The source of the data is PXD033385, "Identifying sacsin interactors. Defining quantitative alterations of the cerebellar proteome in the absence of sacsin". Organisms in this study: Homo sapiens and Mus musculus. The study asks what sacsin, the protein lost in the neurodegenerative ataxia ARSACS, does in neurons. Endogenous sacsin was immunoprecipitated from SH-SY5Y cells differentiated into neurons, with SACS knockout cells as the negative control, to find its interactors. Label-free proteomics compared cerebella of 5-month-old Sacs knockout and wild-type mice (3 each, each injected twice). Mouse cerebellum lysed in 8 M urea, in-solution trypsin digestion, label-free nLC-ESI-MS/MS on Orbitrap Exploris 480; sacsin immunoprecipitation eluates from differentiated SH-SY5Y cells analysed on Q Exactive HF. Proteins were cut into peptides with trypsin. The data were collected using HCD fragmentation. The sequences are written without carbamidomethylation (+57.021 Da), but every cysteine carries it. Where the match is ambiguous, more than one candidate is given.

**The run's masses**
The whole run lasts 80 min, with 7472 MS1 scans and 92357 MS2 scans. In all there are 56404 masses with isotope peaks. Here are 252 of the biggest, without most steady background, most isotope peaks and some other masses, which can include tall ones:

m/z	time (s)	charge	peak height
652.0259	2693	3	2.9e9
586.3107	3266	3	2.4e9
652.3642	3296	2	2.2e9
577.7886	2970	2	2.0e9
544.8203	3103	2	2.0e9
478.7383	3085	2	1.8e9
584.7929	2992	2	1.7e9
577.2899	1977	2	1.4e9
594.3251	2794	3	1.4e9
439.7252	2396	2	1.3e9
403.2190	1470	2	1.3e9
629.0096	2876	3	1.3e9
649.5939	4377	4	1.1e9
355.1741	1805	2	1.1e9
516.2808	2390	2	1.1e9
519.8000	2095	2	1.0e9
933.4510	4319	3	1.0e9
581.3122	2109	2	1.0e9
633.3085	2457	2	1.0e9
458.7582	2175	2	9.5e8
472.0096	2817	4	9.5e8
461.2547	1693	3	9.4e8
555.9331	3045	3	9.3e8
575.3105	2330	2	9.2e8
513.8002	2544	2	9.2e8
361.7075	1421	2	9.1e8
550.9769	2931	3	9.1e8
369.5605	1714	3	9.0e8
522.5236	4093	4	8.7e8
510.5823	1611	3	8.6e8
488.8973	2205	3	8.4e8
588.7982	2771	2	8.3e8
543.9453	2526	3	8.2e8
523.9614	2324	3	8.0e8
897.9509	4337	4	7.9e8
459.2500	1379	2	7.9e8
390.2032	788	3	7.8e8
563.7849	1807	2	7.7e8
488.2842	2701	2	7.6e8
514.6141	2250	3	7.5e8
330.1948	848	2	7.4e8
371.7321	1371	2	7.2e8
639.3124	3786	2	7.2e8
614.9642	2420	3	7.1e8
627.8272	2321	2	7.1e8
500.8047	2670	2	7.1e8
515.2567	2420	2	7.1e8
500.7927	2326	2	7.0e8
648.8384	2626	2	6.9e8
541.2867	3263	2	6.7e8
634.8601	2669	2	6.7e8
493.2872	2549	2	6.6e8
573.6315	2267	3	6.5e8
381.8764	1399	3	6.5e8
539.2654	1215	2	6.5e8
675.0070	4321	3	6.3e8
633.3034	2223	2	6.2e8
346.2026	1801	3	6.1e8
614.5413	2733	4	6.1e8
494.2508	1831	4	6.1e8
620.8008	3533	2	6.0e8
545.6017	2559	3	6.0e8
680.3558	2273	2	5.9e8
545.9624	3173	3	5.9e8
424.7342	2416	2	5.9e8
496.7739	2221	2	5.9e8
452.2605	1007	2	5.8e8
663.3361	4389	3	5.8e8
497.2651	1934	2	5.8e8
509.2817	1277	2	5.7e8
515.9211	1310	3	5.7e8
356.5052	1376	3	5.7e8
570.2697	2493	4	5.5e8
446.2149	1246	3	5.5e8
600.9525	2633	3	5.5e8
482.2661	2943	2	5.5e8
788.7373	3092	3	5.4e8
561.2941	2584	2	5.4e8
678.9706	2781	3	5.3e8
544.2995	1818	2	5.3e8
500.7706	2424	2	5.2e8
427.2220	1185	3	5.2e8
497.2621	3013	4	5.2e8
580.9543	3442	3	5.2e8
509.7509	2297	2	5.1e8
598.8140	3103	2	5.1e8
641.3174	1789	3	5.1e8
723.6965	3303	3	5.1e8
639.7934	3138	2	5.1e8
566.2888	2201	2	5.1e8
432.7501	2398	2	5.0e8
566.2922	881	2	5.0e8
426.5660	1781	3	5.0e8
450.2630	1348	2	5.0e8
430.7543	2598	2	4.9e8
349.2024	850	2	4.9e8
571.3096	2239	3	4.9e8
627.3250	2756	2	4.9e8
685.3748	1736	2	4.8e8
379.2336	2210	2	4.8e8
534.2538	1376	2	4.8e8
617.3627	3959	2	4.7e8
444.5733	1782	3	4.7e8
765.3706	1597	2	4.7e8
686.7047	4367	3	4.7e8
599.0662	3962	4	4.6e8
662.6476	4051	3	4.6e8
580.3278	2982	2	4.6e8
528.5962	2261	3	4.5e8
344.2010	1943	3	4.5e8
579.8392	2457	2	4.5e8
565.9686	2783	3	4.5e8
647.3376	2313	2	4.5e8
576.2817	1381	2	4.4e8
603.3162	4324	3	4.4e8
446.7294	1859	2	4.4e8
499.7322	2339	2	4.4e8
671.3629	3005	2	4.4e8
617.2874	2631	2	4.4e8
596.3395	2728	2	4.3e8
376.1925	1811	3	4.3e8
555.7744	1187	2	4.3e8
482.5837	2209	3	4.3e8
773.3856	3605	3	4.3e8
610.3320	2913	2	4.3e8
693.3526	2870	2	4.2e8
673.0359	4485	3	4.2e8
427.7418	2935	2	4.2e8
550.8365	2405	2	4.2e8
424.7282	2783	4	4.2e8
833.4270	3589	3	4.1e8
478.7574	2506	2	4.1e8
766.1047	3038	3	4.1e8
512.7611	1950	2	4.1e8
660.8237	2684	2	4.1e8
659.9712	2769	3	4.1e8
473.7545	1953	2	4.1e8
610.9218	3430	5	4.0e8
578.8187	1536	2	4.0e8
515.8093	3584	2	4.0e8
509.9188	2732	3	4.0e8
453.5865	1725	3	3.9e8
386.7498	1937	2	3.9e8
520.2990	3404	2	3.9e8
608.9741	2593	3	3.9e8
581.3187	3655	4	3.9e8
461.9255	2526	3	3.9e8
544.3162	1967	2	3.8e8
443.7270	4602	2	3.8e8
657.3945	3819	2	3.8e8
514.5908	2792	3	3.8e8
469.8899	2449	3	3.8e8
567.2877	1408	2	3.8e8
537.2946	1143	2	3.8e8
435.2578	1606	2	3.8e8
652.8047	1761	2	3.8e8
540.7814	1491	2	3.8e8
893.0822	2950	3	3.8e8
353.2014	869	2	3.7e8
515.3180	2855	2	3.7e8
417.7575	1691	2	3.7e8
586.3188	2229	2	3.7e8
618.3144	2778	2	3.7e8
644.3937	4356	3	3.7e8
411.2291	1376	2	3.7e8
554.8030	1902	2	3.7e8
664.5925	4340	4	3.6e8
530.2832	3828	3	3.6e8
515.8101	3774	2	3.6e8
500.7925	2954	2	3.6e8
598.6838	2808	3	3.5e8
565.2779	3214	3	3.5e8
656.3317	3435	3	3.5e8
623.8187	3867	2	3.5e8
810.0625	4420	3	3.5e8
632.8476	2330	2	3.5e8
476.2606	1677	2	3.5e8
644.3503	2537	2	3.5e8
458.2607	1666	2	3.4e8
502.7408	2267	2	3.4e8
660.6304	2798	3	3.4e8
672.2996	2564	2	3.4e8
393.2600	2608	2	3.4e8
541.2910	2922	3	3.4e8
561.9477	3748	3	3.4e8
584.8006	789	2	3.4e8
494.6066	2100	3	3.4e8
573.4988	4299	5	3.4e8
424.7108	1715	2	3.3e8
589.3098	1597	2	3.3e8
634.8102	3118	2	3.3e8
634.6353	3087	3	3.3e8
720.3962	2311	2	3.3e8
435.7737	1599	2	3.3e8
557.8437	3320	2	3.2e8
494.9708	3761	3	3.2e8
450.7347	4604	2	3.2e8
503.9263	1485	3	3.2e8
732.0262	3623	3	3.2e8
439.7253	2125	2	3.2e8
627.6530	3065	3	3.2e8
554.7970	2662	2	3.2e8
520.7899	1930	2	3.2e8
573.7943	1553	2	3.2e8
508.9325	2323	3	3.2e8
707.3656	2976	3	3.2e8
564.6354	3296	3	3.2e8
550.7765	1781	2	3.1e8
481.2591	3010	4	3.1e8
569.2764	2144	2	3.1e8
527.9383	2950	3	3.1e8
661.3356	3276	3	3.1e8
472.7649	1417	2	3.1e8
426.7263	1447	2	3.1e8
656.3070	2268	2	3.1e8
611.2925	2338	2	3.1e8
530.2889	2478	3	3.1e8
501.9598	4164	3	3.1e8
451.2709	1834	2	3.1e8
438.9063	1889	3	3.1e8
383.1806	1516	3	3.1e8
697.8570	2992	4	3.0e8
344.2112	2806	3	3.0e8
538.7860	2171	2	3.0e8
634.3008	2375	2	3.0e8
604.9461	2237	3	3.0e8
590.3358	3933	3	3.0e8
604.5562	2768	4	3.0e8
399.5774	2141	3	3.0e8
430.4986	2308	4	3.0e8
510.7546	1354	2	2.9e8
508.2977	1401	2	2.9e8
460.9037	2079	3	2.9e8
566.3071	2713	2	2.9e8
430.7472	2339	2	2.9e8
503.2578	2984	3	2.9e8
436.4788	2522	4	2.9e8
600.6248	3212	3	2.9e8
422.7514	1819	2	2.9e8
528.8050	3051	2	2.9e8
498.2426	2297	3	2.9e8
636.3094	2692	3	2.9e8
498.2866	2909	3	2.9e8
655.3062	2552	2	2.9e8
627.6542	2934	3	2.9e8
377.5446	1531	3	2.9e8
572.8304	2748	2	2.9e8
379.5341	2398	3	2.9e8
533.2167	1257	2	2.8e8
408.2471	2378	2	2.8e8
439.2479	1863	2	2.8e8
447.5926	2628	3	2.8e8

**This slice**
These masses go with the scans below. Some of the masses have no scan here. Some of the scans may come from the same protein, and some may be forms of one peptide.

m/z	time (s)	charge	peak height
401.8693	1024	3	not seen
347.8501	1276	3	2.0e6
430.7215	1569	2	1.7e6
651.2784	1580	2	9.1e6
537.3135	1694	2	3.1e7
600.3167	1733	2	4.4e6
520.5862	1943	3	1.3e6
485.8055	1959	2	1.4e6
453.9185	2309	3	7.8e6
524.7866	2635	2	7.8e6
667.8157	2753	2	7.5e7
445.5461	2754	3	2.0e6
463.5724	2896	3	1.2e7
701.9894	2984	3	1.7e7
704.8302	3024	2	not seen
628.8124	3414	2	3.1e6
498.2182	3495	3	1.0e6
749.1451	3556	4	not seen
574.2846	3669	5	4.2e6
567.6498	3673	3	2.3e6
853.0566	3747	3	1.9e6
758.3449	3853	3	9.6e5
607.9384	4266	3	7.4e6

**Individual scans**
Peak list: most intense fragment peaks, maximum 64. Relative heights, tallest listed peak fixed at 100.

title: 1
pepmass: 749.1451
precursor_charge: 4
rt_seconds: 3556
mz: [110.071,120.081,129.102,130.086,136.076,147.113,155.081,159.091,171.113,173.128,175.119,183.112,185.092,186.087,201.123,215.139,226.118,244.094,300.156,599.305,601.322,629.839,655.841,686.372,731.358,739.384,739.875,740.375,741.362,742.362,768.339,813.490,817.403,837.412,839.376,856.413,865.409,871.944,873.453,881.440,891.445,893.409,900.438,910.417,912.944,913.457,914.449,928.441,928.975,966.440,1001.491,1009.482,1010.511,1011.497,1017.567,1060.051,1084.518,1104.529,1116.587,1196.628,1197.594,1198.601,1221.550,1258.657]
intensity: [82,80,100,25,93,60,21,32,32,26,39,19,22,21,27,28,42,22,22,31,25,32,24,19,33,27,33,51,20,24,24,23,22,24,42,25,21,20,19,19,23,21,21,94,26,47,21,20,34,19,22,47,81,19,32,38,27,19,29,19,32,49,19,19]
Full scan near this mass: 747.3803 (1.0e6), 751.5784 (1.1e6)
Match: GSVAGGAVYLVYDQELLGPSDKSEAALRK
P(correct): 90%
From: MICOS complex subunit MIC13 (Micos13, Q8R404)
Matched peaks:
147.113,y1
1017.567,y9
601.322,y11^2+
1258.657,y12
629.839,y12^2+
686.372,y13^2+
928.975,y17^2+
1010.511,y18^2+
1060.051,y19^2+
1116.587,y20^2+
599.305,b8
129.102,y1-H2O
130.086,y1-NH3
1001.491,y18-H2O^2+
226.118,b3-H2O
186.087,int. AGG
136.076,imm(Y)

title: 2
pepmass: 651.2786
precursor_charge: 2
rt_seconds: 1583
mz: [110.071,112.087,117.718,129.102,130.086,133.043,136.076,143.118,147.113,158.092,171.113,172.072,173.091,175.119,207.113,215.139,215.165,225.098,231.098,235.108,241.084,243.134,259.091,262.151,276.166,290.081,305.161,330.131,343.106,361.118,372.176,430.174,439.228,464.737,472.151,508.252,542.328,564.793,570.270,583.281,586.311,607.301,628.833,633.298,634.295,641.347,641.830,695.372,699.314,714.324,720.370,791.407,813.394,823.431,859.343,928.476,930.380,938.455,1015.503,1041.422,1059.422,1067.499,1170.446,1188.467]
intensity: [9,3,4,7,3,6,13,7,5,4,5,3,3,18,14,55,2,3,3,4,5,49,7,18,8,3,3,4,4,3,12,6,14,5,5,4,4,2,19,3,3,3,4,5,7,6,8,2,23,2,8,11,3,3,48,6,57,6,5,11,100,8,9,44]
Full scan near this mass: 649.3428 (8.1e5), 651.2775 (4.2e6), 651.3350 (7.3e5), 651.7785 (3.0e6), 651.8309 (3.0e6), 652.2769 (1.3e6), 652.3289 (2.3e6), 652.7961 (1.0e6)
Match: IEEACEMYTR
P(correct): 99%
From: Beta-soluble NSF attachment protein (Napb, P28663)
Matched peaks:
175.119,y1
276.166,y2
439.228,y3
570.270,y4
699.314,y5
859.343,y6
430.174,y6^2+
930.380,y7
1059.422,y8
1188.467,y9
243.134,b2
372.176,b3
158.092,y1-NH3
1041.422,y8-H2O
1170.446,y9-H2O
215.139,a2
231.098,int. EE-CO
241.084,int. EE-H2O
259.091,int. EE
290.081,int. CE
330.131,int. EEA
343.106,int. EAC-H2O
361.118,int. EAC
112.087,imm(R-NH3)
133.043,imm(C(cam))
136.076,imm(Y)
Likely co-fragmented peptide: SSLSHAMVIDSR, 2+, precursor 651.83. Ions: y2 262.151, b6 583.281, b7 714.324, y6 720.370, y7 791.407, b8 813.394, y9 1015.503

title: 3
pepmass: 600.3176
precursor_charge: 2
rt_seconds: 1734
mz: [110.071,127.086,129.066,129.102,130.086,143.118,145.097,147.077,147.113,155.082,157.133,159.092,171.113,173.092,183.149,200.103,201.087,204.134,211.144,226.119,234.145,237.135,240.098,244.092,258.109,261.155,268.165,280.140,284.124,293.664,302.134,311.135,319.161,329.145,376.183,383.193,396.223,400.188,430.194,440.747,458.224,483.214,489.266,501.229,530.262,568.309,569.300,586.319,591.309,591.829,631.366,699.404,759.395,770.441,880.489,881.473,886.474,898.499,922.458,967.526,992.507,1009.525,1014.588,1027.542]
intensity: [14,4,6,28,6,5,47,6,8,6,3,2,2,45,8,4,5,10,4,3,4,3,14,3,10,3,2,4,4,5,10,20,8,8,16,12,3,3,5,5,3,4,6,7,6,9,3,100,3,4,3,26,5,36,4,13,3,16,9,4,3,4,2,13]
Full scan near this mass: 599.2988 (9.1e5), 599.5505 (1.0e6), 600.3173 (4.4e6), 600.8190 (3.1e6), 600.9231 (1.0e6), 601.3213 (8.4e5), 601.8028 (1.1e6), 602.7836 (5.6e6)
Match: TAEQALPLGN[Deamidated]GK
P(correct): 90%
From: Sodium- and chloride-dependent GABA transporter 3 (Slc6a11, P31650)
Matched peaks:
147.113,y1
204.134,y2
319.161,y3
376.183,y4
489.266,y5
586.319,y6
293.664,y6^2+
699.404,y7
770.441,y8
898.499,y9
1027.542,y10
173.092,b2
302.134,b3
430.194,b4
501.229,b5
881.473,b9
129.102,y1-H2O
130.086,y1-NH3
1009.525,y10-H2O
155.082,b2-H2O
284.124,b3-H2O
145.097,a2
591.309,precursor-H2O^2+
143.118,int. LG-CO
171.113,int. LG
183.149,int. LP-CO
200.103,int. QA
201.087,int. AE
211.144,int. LP
240.098,int. EQ-H2O
258.109,int. EQ
268.165,int. PLG
311.135,int. AEQ-H2O
329.145,int. AEQ
383.193,int. PLGN[Deamidated]

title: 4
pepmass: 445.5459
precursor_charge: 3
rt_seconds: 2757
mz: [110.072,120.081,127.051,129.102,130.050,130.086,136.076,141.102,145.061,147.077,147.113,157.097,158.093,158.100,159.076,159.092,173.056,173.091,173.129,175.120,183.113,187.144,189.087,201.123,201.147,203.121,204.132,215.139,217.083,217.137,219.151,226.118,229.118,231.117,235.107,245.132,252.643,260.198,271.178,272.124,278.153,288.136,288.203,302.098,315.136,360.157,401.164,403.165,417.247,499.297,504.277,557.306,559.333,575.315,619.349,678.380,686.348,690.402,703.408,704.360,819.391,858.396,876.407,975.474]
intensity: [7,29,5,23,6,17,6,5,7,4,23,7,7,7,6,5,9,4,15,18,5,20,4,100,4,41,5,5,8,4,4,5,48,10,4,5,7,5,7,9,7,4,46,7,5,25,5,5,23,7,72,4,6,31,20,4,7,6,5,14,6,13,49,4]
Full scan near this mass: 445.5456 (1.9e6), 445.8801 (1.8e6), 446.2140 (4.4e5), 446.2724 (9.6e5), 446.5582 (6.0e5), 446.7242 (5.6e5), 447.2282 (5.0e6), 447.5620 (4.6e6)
Match: DLMVGDEASELR
P(correct): 99%
From: Actin-related protein 2 (Actr2, P61161)
Matched peaks:
175.120,y1
288.203,y2
417.247,y3
504.277,y4
252.643,y4^2+
575.315,y5
704.360,y6
819.391,y7
876.407,y8
975.474,y9
229.118,b2
360.157,b3
158.093,y1-NH3
271.178,y2-NH3
557.306,y5-H2O
686.348,y6-H2O
858.396,y8-H2O
201.123,a2
129.102,int. VG-CO
145.061,int. GD-CO
157.097,int. VG
159.076,int. AS
173.056,int. GD
189.087,int. SE-CO
203.121,int. MV-CO
217.083,int. SE
217.137,int. LM-CO
231.117,int. MV
245.132,int. LM
272.124,int. VGD
288.136,int. MVG
302.098,int. GDE
401.164,int. VGDE
403.165,int. MVGD

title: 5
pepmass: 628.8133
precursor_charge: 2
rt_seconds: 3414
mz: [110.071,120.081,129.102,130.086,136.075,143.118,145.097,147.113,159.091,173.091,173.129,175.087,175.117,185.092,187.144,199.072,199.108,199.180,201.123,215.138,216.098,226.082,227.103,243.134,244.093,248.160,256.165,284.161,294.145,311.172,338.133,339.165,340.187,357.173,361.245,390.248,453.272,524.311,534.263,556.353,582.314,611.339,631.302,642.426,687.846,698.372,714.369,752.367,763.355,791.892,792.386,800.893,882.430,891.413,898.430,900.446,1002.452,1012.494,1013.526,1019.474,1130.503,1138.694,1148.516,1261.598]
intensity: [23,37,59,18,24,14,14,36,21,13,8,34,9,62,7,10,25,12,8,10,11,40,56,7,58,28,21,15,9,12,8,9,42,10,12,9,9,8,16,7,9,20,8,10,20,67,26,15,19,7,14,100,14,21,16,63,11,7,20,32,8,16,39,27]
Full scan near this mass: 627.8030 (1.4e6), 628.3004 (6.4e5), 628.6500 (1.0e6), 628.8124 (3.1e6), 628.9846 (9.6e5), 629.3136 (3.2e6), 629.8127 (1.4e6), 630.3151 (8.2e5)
Match: ENLW[Oxidation]SSYLTK
P(correct): 75%
From: Solute carrier family 12 member 5 (Slc12a5, Q91V14), if the peptide is right
Matched peaks:
147.113,y1
248.160,y2
361.245,y3
524.311,y4
611.339,y5
698.372,y6
900.446,y7
1013.526,y8
244.093,b2
357.173,b3
129.102,y1-H2O
130.086,y1-NH3
882.430,y7-H2O
226.082,b2-H2O
339.165,b3-H2O
216.098,a2
338.133,int. SSY
136.075,imm(Y)
159.091,imm(W)

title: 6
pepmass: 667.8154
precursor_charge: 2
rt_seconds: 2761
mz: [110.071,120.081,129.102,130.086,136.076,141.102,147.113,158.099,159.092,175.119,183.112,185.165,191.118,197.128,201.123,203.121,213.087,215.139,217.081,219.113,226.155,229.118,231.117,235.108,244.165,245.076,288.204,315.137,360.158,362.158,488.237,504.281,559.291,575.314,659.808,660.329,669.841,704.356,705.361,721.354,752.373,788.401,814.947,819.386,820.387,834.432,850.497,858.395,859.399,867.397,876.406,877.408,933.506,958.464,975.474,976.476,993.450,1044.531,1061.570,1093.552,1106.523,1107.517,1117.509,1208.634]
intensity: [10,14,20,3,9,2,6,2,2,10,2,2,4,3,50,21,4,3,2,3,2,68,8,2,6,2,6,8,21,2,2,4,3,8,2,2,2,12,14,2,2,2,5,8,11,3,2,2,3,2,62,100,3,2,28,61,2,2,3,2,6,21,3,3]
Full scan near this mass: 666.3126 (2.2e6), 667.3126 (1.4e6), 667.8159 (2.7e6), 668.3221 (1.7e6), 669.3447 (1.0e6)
The same neutral mass as scan 4, at another charge and at about the same time. Shared peaks include scan 4's y1, y2, y4, y5, y6, y7, y8 and y9.
Match: DLMVGDEASELR
P(correct): 99%
From: Actin-related protein 2 (Actr2, P61161)
Matched peaks:
175.119,y1
288.204,y2
504.281,y4
575.314,y5
704.356,y6
819.386,y7
876.406,y8
975.474,y9
488.237,y9^2+
1106.523,y10
229.118,b2
360.158,b3
858.395,y8-H2O
201.123,a2
203.121,int. MV-CO
217.081,int. SE
231.117,int. MV
245.076,int. DE

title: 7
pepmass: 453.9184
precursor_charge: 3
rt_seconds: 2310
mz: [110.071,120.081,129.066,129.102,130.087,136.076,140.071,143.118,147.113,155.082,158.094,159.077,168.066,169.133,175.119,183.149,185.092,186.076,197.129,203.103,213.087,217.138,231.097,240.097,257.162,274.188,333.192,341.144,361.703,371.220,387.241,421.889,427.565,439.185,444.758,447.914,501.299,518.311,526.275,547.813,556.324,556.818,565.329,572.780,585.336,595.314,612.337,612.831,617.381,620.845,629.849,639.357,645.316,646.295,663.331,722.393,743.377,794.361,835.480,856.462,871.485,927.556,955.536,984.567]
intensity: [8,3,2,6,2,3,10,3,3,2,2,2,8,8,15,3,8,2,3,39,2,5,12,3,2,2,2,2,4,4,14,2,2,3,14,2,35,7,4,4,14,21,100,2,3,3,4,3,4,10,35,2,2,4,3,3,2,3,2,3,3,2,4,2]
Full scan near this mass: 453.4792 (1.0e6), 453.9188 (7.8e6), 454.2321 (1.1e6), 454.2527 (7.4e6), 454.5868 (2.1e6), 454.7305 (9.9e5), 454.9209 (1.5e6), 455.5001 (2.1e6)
Match: TEQLDRVMLVR
P(correct): 99%
From: Solute carrier family 12 member 5 (Slc12a5, Q91V14)
Matched peaks:
175.119,y1
274.188,y2
518.311,y4
617.381,y5
387.241,y6^2+
444.758,y7^2+
501.299,y8^2+
565.329,y9^2+
629.849,y10^2+
231.097,b2
158.094,y1-NH3
257.162,y2-NH3
871.485,y7-NH3
984.567,y8-NH3
556.324,y9-H2O^2+
556.818,y9-NH3^2+
620.845,y10-H2O^2+
213.087,b2-H2O
341.144,b3-H2O
203.103,a2
447.914,precursor-H2O^3+

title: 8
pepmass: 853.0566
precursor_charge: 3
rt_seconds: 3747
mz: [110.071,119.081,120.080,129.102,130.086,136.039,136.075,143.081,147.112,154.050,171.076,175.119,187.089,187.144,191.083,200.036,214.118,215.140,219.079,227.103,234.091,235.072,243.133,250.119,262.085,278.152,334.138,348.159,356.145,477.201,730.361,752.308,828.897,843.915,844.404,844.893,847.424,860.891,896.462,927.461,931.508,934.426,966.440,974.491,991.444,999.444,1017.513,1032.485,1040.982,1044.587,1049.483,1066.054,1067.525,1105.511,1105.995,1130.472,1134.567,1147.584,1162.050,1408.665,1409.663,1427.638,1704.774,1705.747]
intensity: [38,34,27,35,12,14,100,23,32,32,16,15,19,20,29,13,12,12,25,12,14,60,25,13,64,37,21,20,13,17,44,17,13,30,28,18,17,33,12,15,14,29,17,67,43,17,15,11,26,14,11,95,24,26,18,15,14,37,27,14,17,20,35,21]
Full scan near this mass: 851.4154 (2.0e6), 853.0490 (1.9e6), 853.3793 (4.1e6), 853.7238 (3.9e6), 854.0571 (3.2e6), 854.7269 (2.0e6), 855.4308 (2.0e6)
Match: SM[Oxidation]LEVNYPMENGIVRNWDDMK
P(correct): 90%
From: Actin-related protein 2 (Actr2, P61161)
Matched peaks:
147.112,y1
278.152,y2
1704.774,y14
934.426,y15^2+
991.444,y16^2+
1040.982,y17^2+
1105.511,y18^2+
1162.050,y19^2+
235.072,b2
348.159,b3
477.201,b4
129.102,y1-H2O
130.086,y1-NH3
1032.485,y17-NH3^2+
171.076,b2-CH4SO
136.075,imm(Y)

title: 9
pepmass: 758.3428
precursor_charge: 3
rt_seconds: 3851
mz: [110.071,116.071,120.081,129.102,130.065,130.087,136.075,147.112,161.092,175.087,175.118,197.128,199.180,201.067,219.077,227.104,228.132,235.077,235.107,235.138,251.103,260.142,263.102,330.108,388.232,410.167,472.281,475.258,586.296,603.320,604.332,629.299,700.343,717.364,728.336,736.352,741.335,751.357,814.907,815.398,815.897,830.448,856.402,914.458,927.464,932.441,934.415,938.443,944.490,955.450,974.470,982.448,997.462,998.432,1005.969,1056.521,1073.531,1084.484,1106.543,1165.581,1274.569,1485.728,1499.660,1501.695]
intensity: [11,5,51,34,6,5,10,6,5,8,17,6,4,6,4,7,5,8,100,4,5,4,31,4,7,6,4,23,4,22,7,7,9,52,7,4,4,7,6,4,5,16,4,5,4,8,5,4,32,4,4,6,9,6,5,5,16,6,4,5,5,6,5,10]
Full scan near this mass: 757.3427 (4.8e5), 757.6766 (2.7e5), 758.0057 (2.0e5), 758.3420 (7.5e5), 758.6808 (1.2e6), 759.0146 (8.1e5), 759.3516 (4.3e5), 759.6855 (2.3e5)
Match: DFFSM[Oxidation]KPEW[Oxidation]ENLNQSNVR
P(correct): 40%
From: Solute carrier family 12 member 5 (Slc12a5, Q91V14), if the peptide is right
Matched peaks:
175.118,y1
388.232,y3
475.258,y4
603.320,y5
717.364,y6
830.448,y7
944.490,y8
1073.531,y9
1501.695,y12
751.357,y12^2+
815.398,y13^2+
932.441,y15^2+
1005.969,y16^2+
263.102,b2
410.167,b3
998.432,b8
586.296,y5-NH3
700.343,y6-NH3
927.464,y8-NH3
1056.521,y9-NH3
629.299,y10-H2O^2+
997.462,y16-NH3^2+
934.415,b15-H2O^2+
235.107,a2
227.104,int. PE
228.132,int. NL
120.081,imm(F)
815.897,y13^2+ isotope

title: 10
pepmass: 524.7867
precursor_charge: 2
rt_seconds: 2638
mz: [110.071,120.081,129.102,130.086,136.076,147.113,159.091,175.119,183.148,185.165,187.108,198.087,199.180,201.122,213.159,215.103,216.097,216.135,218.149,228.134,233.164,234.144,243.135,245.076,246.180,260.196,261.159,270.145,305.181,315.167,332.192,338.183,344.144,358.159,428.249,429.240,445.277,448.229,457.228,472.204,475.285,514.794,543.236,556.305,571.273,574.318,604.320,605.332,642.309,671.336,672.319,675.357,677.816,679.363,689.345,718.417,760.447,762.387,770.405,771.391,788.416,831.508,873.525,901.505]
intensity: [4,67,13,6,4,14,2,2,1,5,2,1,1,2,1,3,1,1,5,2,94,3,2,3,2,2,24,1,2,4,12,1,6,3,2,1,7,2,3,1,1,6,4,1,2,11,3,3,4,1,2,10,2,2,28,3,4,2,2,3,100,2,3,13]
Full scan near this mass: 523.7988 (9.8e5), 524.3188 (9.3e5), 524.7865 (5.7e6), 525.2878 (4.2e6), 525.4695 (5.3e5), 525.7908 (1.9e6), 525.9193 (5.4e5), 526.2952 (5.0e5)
Match: FIVDELNAK
P(correct): 99%
From: Beta-soluble NSF attachment protein (Napb, P28663)
Matched peaks:
147.113,y1
218.149,y2
332.192,y3
445.277,y4
574.318,y5
689.345,y6
788.416,y7
901.505,y8
261.159,b2
129.102,y1-H2O
130.086,y1-NH3
201.122,y2-NH3
315.167,y3-NH3
428.249,y4-NH3
556.305,y5-H2O
671.336,y6-H2O
672.319,y6-NH3
770.405,y7-H2O
771.391,y7-NH3
233.164,a2
185.165,int. IV-CO
187.108,int. VD-CO
213.159,int. IV
215.103,int. VD
228.134,int. LN
243.135,int. EL
245.076,int. DE
344.144,int. VDE
358.159,int. DEL
457.228,int. IVDE
472.204,int. DELN
120.081,imm(F)

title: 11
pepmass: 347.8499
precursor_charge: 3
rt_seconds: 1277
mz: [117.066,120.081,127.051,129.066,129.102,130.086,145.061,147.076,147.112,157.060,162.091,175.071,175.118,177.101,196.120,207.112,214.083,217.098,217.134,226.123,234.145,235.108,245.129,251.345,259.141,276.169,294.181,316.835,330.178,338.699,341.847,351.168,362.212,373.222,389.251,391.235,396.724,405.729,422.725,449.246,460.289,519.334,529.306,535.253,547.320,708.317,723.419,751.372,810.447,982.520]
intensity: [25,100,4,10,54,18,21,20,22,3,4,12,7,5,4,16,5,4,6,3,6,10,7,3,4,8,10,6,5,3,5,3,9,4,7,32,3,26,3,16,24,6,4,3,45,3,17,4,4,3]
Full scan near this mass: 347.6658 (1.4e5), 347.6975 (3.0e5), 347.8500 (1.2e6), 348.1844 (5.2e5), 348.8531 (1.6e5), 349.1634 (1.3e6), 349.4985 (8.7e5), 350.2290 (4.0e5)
Match: GSSSGFKPFK
P(correct): 99%
From: SAFB-like transcription modulator (Sltm, Q8CH25)
Matched peaks:
147.112,y1
294.181,y2
391.235,y3
196.120,y3^2+
519.334,y4
723.419,y6
362.212,y6^2+
810.447,y7
405.729,y7^2+
449.246,y8^2+
145.061,b2
129.102,y1-H2O
130.086,y1-NH3
276.169,y2-H2O
373.222,y3-H2O
396.724,y7-H2O^2+
127.051,b2-H2O
214.083,b3-H2O
117.066,a2
341.847,precursor-H2O^3+
147.076,int. SS-CO
157.060,int. SS-H2O
175.071,int. SS
217.134,int. PF-CO
245.129,int. PF
120.081,imm(F)

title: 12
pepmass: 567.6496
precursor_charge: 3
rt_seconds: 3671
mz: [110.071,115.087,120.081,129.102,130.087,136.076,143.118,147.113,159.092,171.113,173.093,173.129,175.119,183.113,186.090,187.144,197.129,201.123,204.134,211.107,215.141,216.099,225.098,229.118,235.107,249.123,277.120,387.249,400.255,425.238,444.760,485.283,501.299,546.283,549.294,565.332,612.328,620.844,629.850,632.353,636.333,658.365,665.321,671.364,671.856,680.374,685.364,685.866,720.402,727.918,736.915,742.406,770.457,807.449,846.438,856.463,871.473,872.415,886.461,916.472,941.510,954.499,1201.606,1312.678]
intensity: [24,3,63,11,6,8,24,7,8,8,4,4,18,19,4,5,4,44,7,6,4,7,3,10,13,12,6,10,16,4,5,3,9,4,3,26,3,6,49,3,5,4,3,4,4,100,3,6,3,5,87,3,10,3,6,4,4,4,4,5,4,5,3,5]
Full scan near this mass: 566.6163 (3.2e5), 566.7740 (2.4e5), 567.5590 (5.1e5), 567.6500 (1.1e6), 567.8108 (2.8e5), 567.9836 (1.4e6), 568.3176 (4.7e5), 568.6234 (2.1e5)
Compared with scan 7, this peptide measures about 341.19 Da heavier. Recurring here: scan 7's y1, y6^2+, y7^2+, y8^2+, y9^2+ and y10^2+.
Match: EVLTEQLDRVMLVR
P(correct): 99%
From: Solute carrier family 12 member 5 (Slc12a5, Q91V14)
Matched peaks:
175.119,y1
387.249,y6^2+
444.760,y7^2+
501.299,y8^2+
565.332,y9^2+
629.850,y10^2+
680.374,y11^2+
736.915,y12^2+
229.118,b2
871.473,y7-NH3
620.844,y10-H2O^2+
671.364,y11-H2O^2+
671.856,y11-NH3^2+
727.918,y12-H2O^2+
211.107,b2-H2O
425.238,b4-H2O
201.123,a2
187.144,int. LT-CO
197.129,int. LT-H2O
215.141,int. LT

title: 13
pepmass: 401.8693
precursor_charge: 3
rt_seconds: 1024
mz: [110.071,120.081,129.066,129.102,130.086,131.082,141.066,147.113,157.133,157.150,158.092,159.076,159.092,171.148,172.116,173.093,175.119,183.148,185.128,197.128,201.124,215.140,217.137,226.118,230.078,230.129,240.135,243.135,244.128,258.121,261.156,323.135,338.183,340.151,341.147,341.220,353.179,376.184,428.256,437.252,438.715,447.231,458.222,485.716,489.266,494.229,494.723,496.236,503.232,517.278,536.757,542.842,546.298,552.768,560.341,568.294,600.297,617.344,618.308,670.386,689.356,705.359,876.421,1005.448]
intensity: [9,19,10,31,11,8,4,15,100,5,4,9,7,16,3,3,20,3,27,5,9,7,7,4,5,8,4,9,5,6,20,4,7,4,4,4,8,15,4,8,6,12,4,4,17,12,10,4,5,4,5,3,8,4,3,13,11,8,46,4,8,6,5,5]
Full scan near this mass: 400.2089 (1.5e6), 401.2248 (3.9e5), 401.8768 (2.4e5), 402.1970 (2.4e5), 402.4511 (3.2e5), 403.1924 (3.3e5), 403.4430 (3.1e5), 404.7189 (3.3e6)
Match: VVEGNHMVYR
P(correct): 99%
From: Cytohesin-2 (Cyth2, P63034)
Matched peaks:
175.119,y1
338.183,y2
437.252,y3
568.294,y4
705.359,y5
353.179,y5^2+
876.421,y7
438.715,y7^2+
503.232,y8^2+
552.768,y9^2+
158.092,y1-NH3
494.229,y8-H2O^2+
494.723,y8-NH3^2+
618.308,b6-H2O
171.148,a2
110.071,imm(H)

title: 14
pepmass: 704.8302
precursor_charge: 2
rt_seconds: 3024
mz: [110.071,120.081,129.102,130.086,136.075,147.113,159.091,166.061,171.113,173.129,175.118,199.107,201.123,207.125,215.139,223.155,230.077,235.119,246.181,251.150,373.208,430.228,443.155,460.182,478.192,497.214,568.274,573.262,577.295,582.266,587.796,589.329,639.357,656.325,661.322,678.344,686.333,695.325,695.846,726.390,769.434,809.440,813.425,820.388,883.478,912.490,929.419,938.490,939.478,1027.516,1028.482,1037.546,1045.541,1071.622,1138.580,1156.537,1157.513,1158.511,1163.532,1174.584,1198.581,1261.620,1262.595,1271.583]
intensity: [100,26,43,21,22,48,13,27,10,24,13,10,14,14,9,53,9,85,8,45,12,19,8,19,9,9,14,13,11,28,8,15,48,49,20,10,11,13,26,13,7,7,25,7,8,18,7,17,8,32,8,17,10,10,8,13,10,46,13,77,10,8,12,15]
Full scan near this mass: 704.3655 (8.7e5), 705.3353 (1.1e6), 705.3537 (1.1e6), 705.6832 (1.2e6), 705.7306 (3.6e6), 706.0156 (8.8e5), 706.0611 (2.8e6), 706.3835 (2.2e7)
Match: HLW[Oxidation]DYTFGPEK
P(correct): 70%
From: Actin-related protein 2 (Actr2, P61161), if the peptide is right
Matched peaks:
147.113,y1
373.208,y3
430.228,y4
577.295,y5
678.344,y6
1158.511,y9
1271.583,y10
251.150,b2
129.102,y1-H2O
130.086,y1-NH3
661.322,y6-NH3
223.155,a2
110.071,imm(H)
120.081,imm(F)
136.075,imm(Y)
159.091,imm(W)

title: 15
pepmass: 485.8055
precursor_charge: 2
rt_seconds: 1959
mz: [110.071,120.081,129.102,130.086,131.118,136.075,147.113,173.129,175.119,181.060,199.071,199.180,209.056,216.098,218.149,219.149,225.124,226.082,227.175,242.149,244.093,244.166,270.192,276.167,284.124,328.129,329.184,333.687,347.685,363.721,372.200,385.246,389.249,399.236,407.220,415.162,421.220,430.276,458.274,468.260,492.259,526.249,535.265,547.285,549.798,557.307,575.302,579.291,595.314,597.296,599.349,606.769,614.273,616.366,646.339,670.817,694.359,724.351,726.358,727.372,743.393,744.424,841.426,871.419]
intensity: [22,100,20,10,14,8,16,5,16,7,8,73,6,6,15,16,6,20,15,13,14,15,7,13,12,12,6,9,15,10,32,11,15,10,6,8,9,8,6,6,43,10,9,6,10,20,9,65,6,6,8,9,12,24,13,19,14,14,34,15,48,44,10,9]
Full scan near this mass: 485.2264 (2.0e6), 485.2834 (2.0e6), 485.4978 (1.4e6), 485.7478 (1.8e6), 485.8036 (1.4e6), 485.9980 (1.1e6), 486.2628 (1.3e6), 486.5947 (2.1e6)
Match: LIQSVIAAR
P(correct): 75%
Alternatives: LLQELRAK (prob. 5%)
Another sequence also explains some of the peaks.
From: NAD(+) hydrolase SARM1 (Sarm1, Q6PDS3), if the peptide is right
Matched peaks for the first candidate:
175.119,y1
430.276,y4
744.424,y7
227.175,b2
599.349,y6-NH3
363.721,y7-H2O^2+
199.180,a2

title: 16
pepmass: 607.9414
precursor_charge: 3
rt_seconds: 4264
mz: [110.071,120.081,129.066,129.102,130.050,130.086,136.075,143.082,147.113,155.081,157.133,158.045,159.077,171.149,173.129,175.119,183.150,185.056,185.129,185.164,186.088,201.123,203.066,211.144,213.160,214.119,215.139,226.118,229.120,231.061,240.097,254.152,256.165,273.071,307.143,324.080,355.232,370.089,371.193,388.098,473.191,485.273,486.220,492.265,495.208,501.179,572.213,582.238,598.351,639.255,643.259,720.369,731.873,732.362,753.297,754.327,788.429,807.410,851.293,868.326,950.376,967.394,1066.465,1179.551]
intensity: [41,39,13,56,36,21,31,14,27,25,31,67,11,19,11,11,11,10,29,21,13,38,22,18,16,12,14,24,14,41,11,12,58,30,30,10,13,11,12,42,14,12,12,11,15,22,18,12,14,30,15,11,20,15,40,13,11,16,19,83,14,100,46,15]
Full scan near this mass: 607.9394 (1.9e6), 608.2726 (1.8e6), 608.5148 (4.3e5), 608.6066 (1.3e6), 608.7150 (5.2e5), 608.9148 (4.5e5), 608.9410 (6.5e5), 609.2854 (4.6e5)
Match: [Acetyl]-DDDIAALVVDNGSGMCK
P(correct): 90%
From: Actin, cytoplasmic 1 (Actb, P60710)
Matched peaks:
147.113,y1
307.143,y2
495.208,y4
582.238,y5
639.255,y6
753.297,y7
868.326,y8
967.394,y9
1066.465,y10
1179.551,y11
158.045,b1
273.071,b2
388.098,b3
501.179,b4
572.213,b5
643.259,b6
129.102,y1-H2O
130.086,y1-NH3
851.293,y8-NH3
950.376,y9-NH3
370.089,b3-H2O
130.050,a1
143.082,int. AA
157.133,int. IA-CO
185.129,int. IA
185.164,int. LV-CO
201.123,int. DI-CO
203.066,int. DD-CO
213.160,int. LV
229.120,int. DI
231.061,int. DD
256.165,int. IAA
355.232,int. AALV
371.193,int. DIAA

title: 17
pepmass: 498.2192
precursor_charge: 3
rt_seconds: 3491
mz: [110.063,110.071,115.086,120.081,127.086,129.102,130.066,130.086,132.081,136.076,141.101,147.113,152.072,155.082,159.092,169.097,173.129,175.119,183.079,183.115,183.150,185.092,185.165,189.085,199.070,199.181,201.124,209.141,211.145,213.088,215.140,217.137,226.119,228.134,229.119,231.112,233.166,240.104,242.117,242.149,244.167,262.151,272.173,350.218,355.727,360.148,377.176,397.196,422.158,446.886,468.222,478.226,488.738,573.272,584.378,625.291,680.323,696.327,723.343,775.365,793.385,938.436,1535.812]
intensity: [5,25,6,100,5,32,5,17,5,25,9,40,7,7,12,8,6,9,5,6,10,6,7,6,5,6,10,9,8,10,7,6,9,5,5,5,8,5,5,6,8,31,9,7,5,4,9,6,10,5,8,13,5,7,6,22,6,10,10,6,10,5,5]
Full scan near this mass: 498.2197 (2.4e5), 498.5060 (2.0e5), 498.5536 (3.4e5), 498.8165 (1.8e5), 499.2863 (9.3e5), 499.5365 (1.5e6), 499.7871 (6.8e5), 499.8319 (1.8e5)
Match: YEEMFPAFTDSR
P(correct): 99%
From: Beta-soluble NSF attachment protein (Napb, P28663)
Matched peaks:
175.119,y1
262.151,y2
377.176,y3
478.226,y4
625.291,y5
696.327,y6
793.385,y7
397.196,y7^2+
422.158,b3
360.148,y3-NH3
775.365,y7-H2O
120.081,imm(F)
136.076,imm(Y)

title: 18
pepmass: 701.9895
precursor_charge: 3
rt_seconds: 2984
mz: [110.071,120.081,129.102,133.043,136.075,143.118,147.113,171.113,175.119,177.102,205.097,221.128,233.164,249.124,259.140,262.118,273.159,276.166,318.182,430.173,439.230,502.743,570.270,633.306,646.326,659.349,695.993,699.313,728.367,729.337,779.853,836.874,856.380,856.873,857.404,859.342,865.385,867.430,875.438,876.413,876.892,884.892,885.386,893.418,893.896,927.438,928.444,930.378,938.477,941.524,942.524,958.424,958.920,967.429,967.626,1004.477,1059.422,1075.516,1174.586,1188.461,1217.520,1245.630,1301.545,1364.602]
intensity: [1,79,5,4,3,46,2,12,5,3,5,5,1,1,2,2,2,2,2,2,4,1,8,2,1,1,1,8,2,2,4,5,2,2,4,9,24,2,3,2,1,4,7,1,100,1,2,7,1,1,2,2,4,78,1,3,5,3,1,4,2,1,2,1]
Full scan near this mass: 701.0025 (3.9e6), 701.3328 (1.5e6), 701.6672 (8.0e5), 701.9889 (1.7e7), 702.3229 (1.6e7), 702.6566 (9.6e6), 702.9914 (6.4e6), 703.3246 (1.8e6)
Compared with scan 2, the neutral mass is about 802.40 Da heavier. Recurring here: that scan's y3, y4, y5, y6, y6^2+, y7, y8 and y9. Shifted by that mass: scan 2's b3 to 1174.586 (b11 here).
Match: GLFGGNTRIEEACEMYTR
P(correct): 99%
From: Beta-soluble NSF attachment protein (Napb, P28663)
Matched peaks:
175.119,y1
276.166,y2
439.230,y3
570.270,y4
699.313,y5
859.342,y6
430.173,y6^2+
930.378,y7
1059.422,y8
1188.461,y9
1301.545,y10
779.853,y12^2+
836.874,y13^2+
865.385,y14^2+
893.896,y15^2+
967.429,y16^2+
171.113,b2
318.182,b3
1174.586,b11
1245.630,b12
259.140,y2-NH3
856.380,y14-H2O^2+
856.873,y14-NH3^2+
884.892,y15-H2O^2+
885.386,y15-NH3^2+
958.424,y16-H2O^2+
958.920,y16-NH3^2+
143.118,a2
695.993,precursor-H2O^3+
177.102,int. FG-CO
205.097,int. FG
262.118,int. FGG
120.081,imm(F)
133.043,imm(C(cam))
136.075,imm(Y)

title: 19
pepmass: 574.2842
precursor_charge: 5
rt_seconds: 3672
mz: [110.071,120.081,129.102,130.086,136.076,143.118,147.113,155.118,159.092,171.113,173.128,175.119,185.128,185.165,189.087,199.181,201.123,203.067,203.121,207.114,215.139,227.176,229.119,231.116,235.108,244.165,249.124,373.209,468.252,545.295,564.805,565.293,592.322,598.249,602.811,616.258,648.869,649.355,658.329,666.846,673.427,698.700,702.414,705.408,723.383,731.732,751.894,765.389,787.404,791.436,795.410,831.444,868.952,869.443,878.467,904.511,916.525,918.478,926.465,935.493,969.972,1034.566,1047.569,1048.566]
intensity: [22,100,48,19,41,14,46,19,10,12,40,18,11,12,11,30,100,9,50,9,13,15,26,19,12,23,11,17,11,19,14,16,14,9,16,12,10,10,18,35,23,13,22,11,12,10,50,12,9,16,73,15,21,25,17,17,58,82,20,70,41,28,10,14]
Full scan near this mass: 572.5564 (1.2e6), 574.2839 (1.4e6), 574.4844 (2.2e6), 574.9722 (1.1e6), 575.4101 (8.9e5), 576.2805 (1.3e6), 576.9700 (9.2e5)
Match: TSEPSNLSISDFSGIQDELHHLRER
P(correct): 99%
From: Coiled-coil domain-containing protein 136 (Ccdc136, Q3TVA9)
Matched peaks:
175.119,y1
545.295,y8^2+
602.811,y9^2+
666.846,y10^2+
723.383,y11^2+
751.894,y12^2+
795.410,y13^2+
868.952,y14^2+
926.465,y15^2+
969.972,y16^2+
189.087,b2
616.258,b6
658.329,y10-NH3^2+
598.249,b6-H2O
110.071,imm(H)
120.081,imm(F)

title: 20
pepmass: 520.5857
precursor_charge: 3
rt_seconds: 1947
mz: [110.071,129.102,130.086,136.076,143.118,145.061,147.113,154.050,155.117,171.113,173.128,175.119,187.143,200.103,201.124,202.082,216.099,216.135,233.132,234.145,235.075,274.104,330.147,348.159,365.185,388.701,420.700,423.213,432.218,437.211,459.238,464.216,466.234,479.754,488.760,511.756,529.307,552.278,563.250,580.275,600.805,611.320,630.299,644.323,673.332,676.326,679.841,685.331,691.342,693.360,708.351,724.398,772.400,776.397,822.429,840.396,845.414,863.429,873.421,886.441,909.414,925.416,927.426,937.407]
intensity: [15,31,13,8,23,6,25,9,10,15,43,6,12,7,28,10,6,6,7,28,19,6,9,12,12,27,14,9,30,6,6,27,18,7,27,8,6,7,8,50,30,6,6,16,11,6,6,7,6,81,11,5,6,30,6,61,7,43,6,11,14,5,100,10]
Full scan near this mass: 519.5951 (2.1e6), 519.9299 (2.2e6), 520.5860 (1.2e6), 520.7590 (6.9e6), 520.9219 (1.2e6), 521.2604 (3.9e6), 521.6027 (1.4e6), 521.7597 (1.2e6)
Match: SGGASPWWAAGGRGSR
P(correct): 90%
From: NAD(+) hydrolase SARM1 (Sarm1, Q6PDS3)
Matched peaks:
175.119,y1
459.238,y9^2+
552.278,y10^2+
600.805,y11^2+
644.323,y12^2+
679.841,y13^2+
708.351,y14^2+
145.061,b2
202.082,b3
Likely co-fragmented peptide: LSM[Oxidation]INTMSK, 2+, precursor 520.76. Ions: y1 147.113, b2 201.124, y2 234.145, b3 348.159, y3 365.185, y4 466.234, y5 580.275, y6 693.360, y7 840.396, y8 927.426

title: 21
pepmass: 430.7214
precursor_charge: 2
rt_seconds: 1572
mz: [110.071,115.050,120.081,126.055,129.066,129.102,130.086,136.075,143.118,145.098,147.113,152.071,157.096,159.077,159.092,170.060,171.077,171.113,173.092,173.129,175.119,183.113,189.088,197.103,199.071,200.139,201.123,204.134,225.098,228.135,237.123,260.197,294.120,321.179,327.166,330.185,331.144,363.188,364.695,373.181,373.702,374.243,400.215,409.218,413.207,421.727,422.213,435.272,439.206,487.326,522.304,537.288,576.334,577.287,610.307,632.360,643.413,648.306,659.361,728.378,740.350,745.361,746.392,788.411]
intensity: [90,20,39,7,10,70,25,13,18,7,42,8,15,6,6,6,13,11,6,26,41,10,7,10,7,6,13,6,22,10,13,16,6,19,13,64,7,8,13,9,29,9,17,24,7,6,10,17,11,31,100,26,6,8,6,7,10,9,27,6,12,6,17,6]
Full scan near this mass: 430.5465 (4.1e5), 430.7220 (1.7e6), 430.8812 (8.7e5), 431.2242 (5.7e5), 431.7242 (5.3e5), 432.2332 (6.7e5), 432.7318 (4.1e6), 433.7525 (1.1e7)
Match: [Carbamyl]-ASHSFLR
P(correct): 85%
From: Beta-soluble NSF attachment protein (Napb, P28663)
Matched peaks:
175.119,y1
435.272,y3
522.304,y4
659.361,y5
330.185,y5^2+
746.392,y6
373.702,y6^2+
115.050,b1
321.179,y5-H2O^2+
728.378,y6-H2O
364.695,y6-H2O^2+
422.213,precursor-NH3^2+
197.103,int. SH-CO
225.098,int. SH
110.071,imm(H)
120.081,imm(F)

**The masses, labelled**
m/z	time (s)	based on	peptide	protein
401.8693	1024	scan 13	VVEGNHMVYR	Cyth2
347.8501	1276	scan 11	GSSSGFKPFK	Sltm
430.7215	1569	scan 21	[Carbamyl]-ASHSFLR	Napb
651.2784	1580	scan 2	IEEACEMYTR	Napb
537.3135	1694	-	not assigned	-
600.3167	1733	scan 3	TAEQALPLGN[Deamidated]GK	Slc6a11
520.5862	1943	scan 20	SGGASPWWAAGGRGSR	Sarm1
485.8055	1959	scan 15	LIQSVIAAR (uncertain)	Sarm1, if the peptide is right
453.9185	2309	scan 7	TEQLDRVMLVR	Slc12a5
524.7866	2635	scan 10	FIVDELNAK	Napb
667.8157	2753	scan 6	DLMVGDEASELR	Actr2
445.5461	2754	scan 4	DLMVGDEASELR	Actr2
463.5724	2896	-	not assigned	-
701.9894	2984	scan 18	GLFGGNTRIEEACEMYTR	Napb
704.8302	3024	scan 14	HLW[Oxidation]DYTFGPEK (uncertain)	Actr2, if the peptide is right
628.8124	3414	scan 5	ENLW[Oxidation]SSYLTK (uncertain)	Slc12a5, if the peptide is right
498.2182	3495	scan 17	YEEMFPAFTDSR	Napb
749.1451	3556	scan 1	GSVAGGAVYLVYDQELLGPSDKSEAALRK	Micos13
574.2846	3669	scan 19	TSEPSNLSISDFSGIQDELHHLRER	Ccdc136
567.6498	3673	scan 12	EVLTEQLDRVMLVR	Slc12a5
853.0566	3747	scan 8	SM[Oxidation]LEVNYPMENGIVRNWDDMK	Actr2
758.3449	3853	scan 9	DFFSM[Oxidation]KPEW[Oxidation]ENLNQSNVR (only a guess)	Slc12a5, if the peptide is right
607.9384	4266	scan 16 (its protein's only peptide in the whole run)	[Acetyl]-DDDIAALVVDNGSGMCK	Actb (rests on one peptide)

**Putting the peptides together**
- Scans 2, 10, 17, 18 and 21: 5 peptides of Beta-soluble NSF attachment protein (Napb, P28663). These scans cover residues 23-47, 214-222 and 228-239 of its 298 residues.
- Scans 4, 6 and 8: 2 peptides of Actin-related protein 2 (Actr2, P61161). These scans cover residues 54-86 of its 394 residues. Scan 14 may belong here too.
- Scans 7 and 12: 2 peptides of Solute carrier family 12 member 5 (Slc12a5, Q91V14). These scans cover residues 1114-1127 of its 1138 residues. Scans 5 and 9 may belong here too.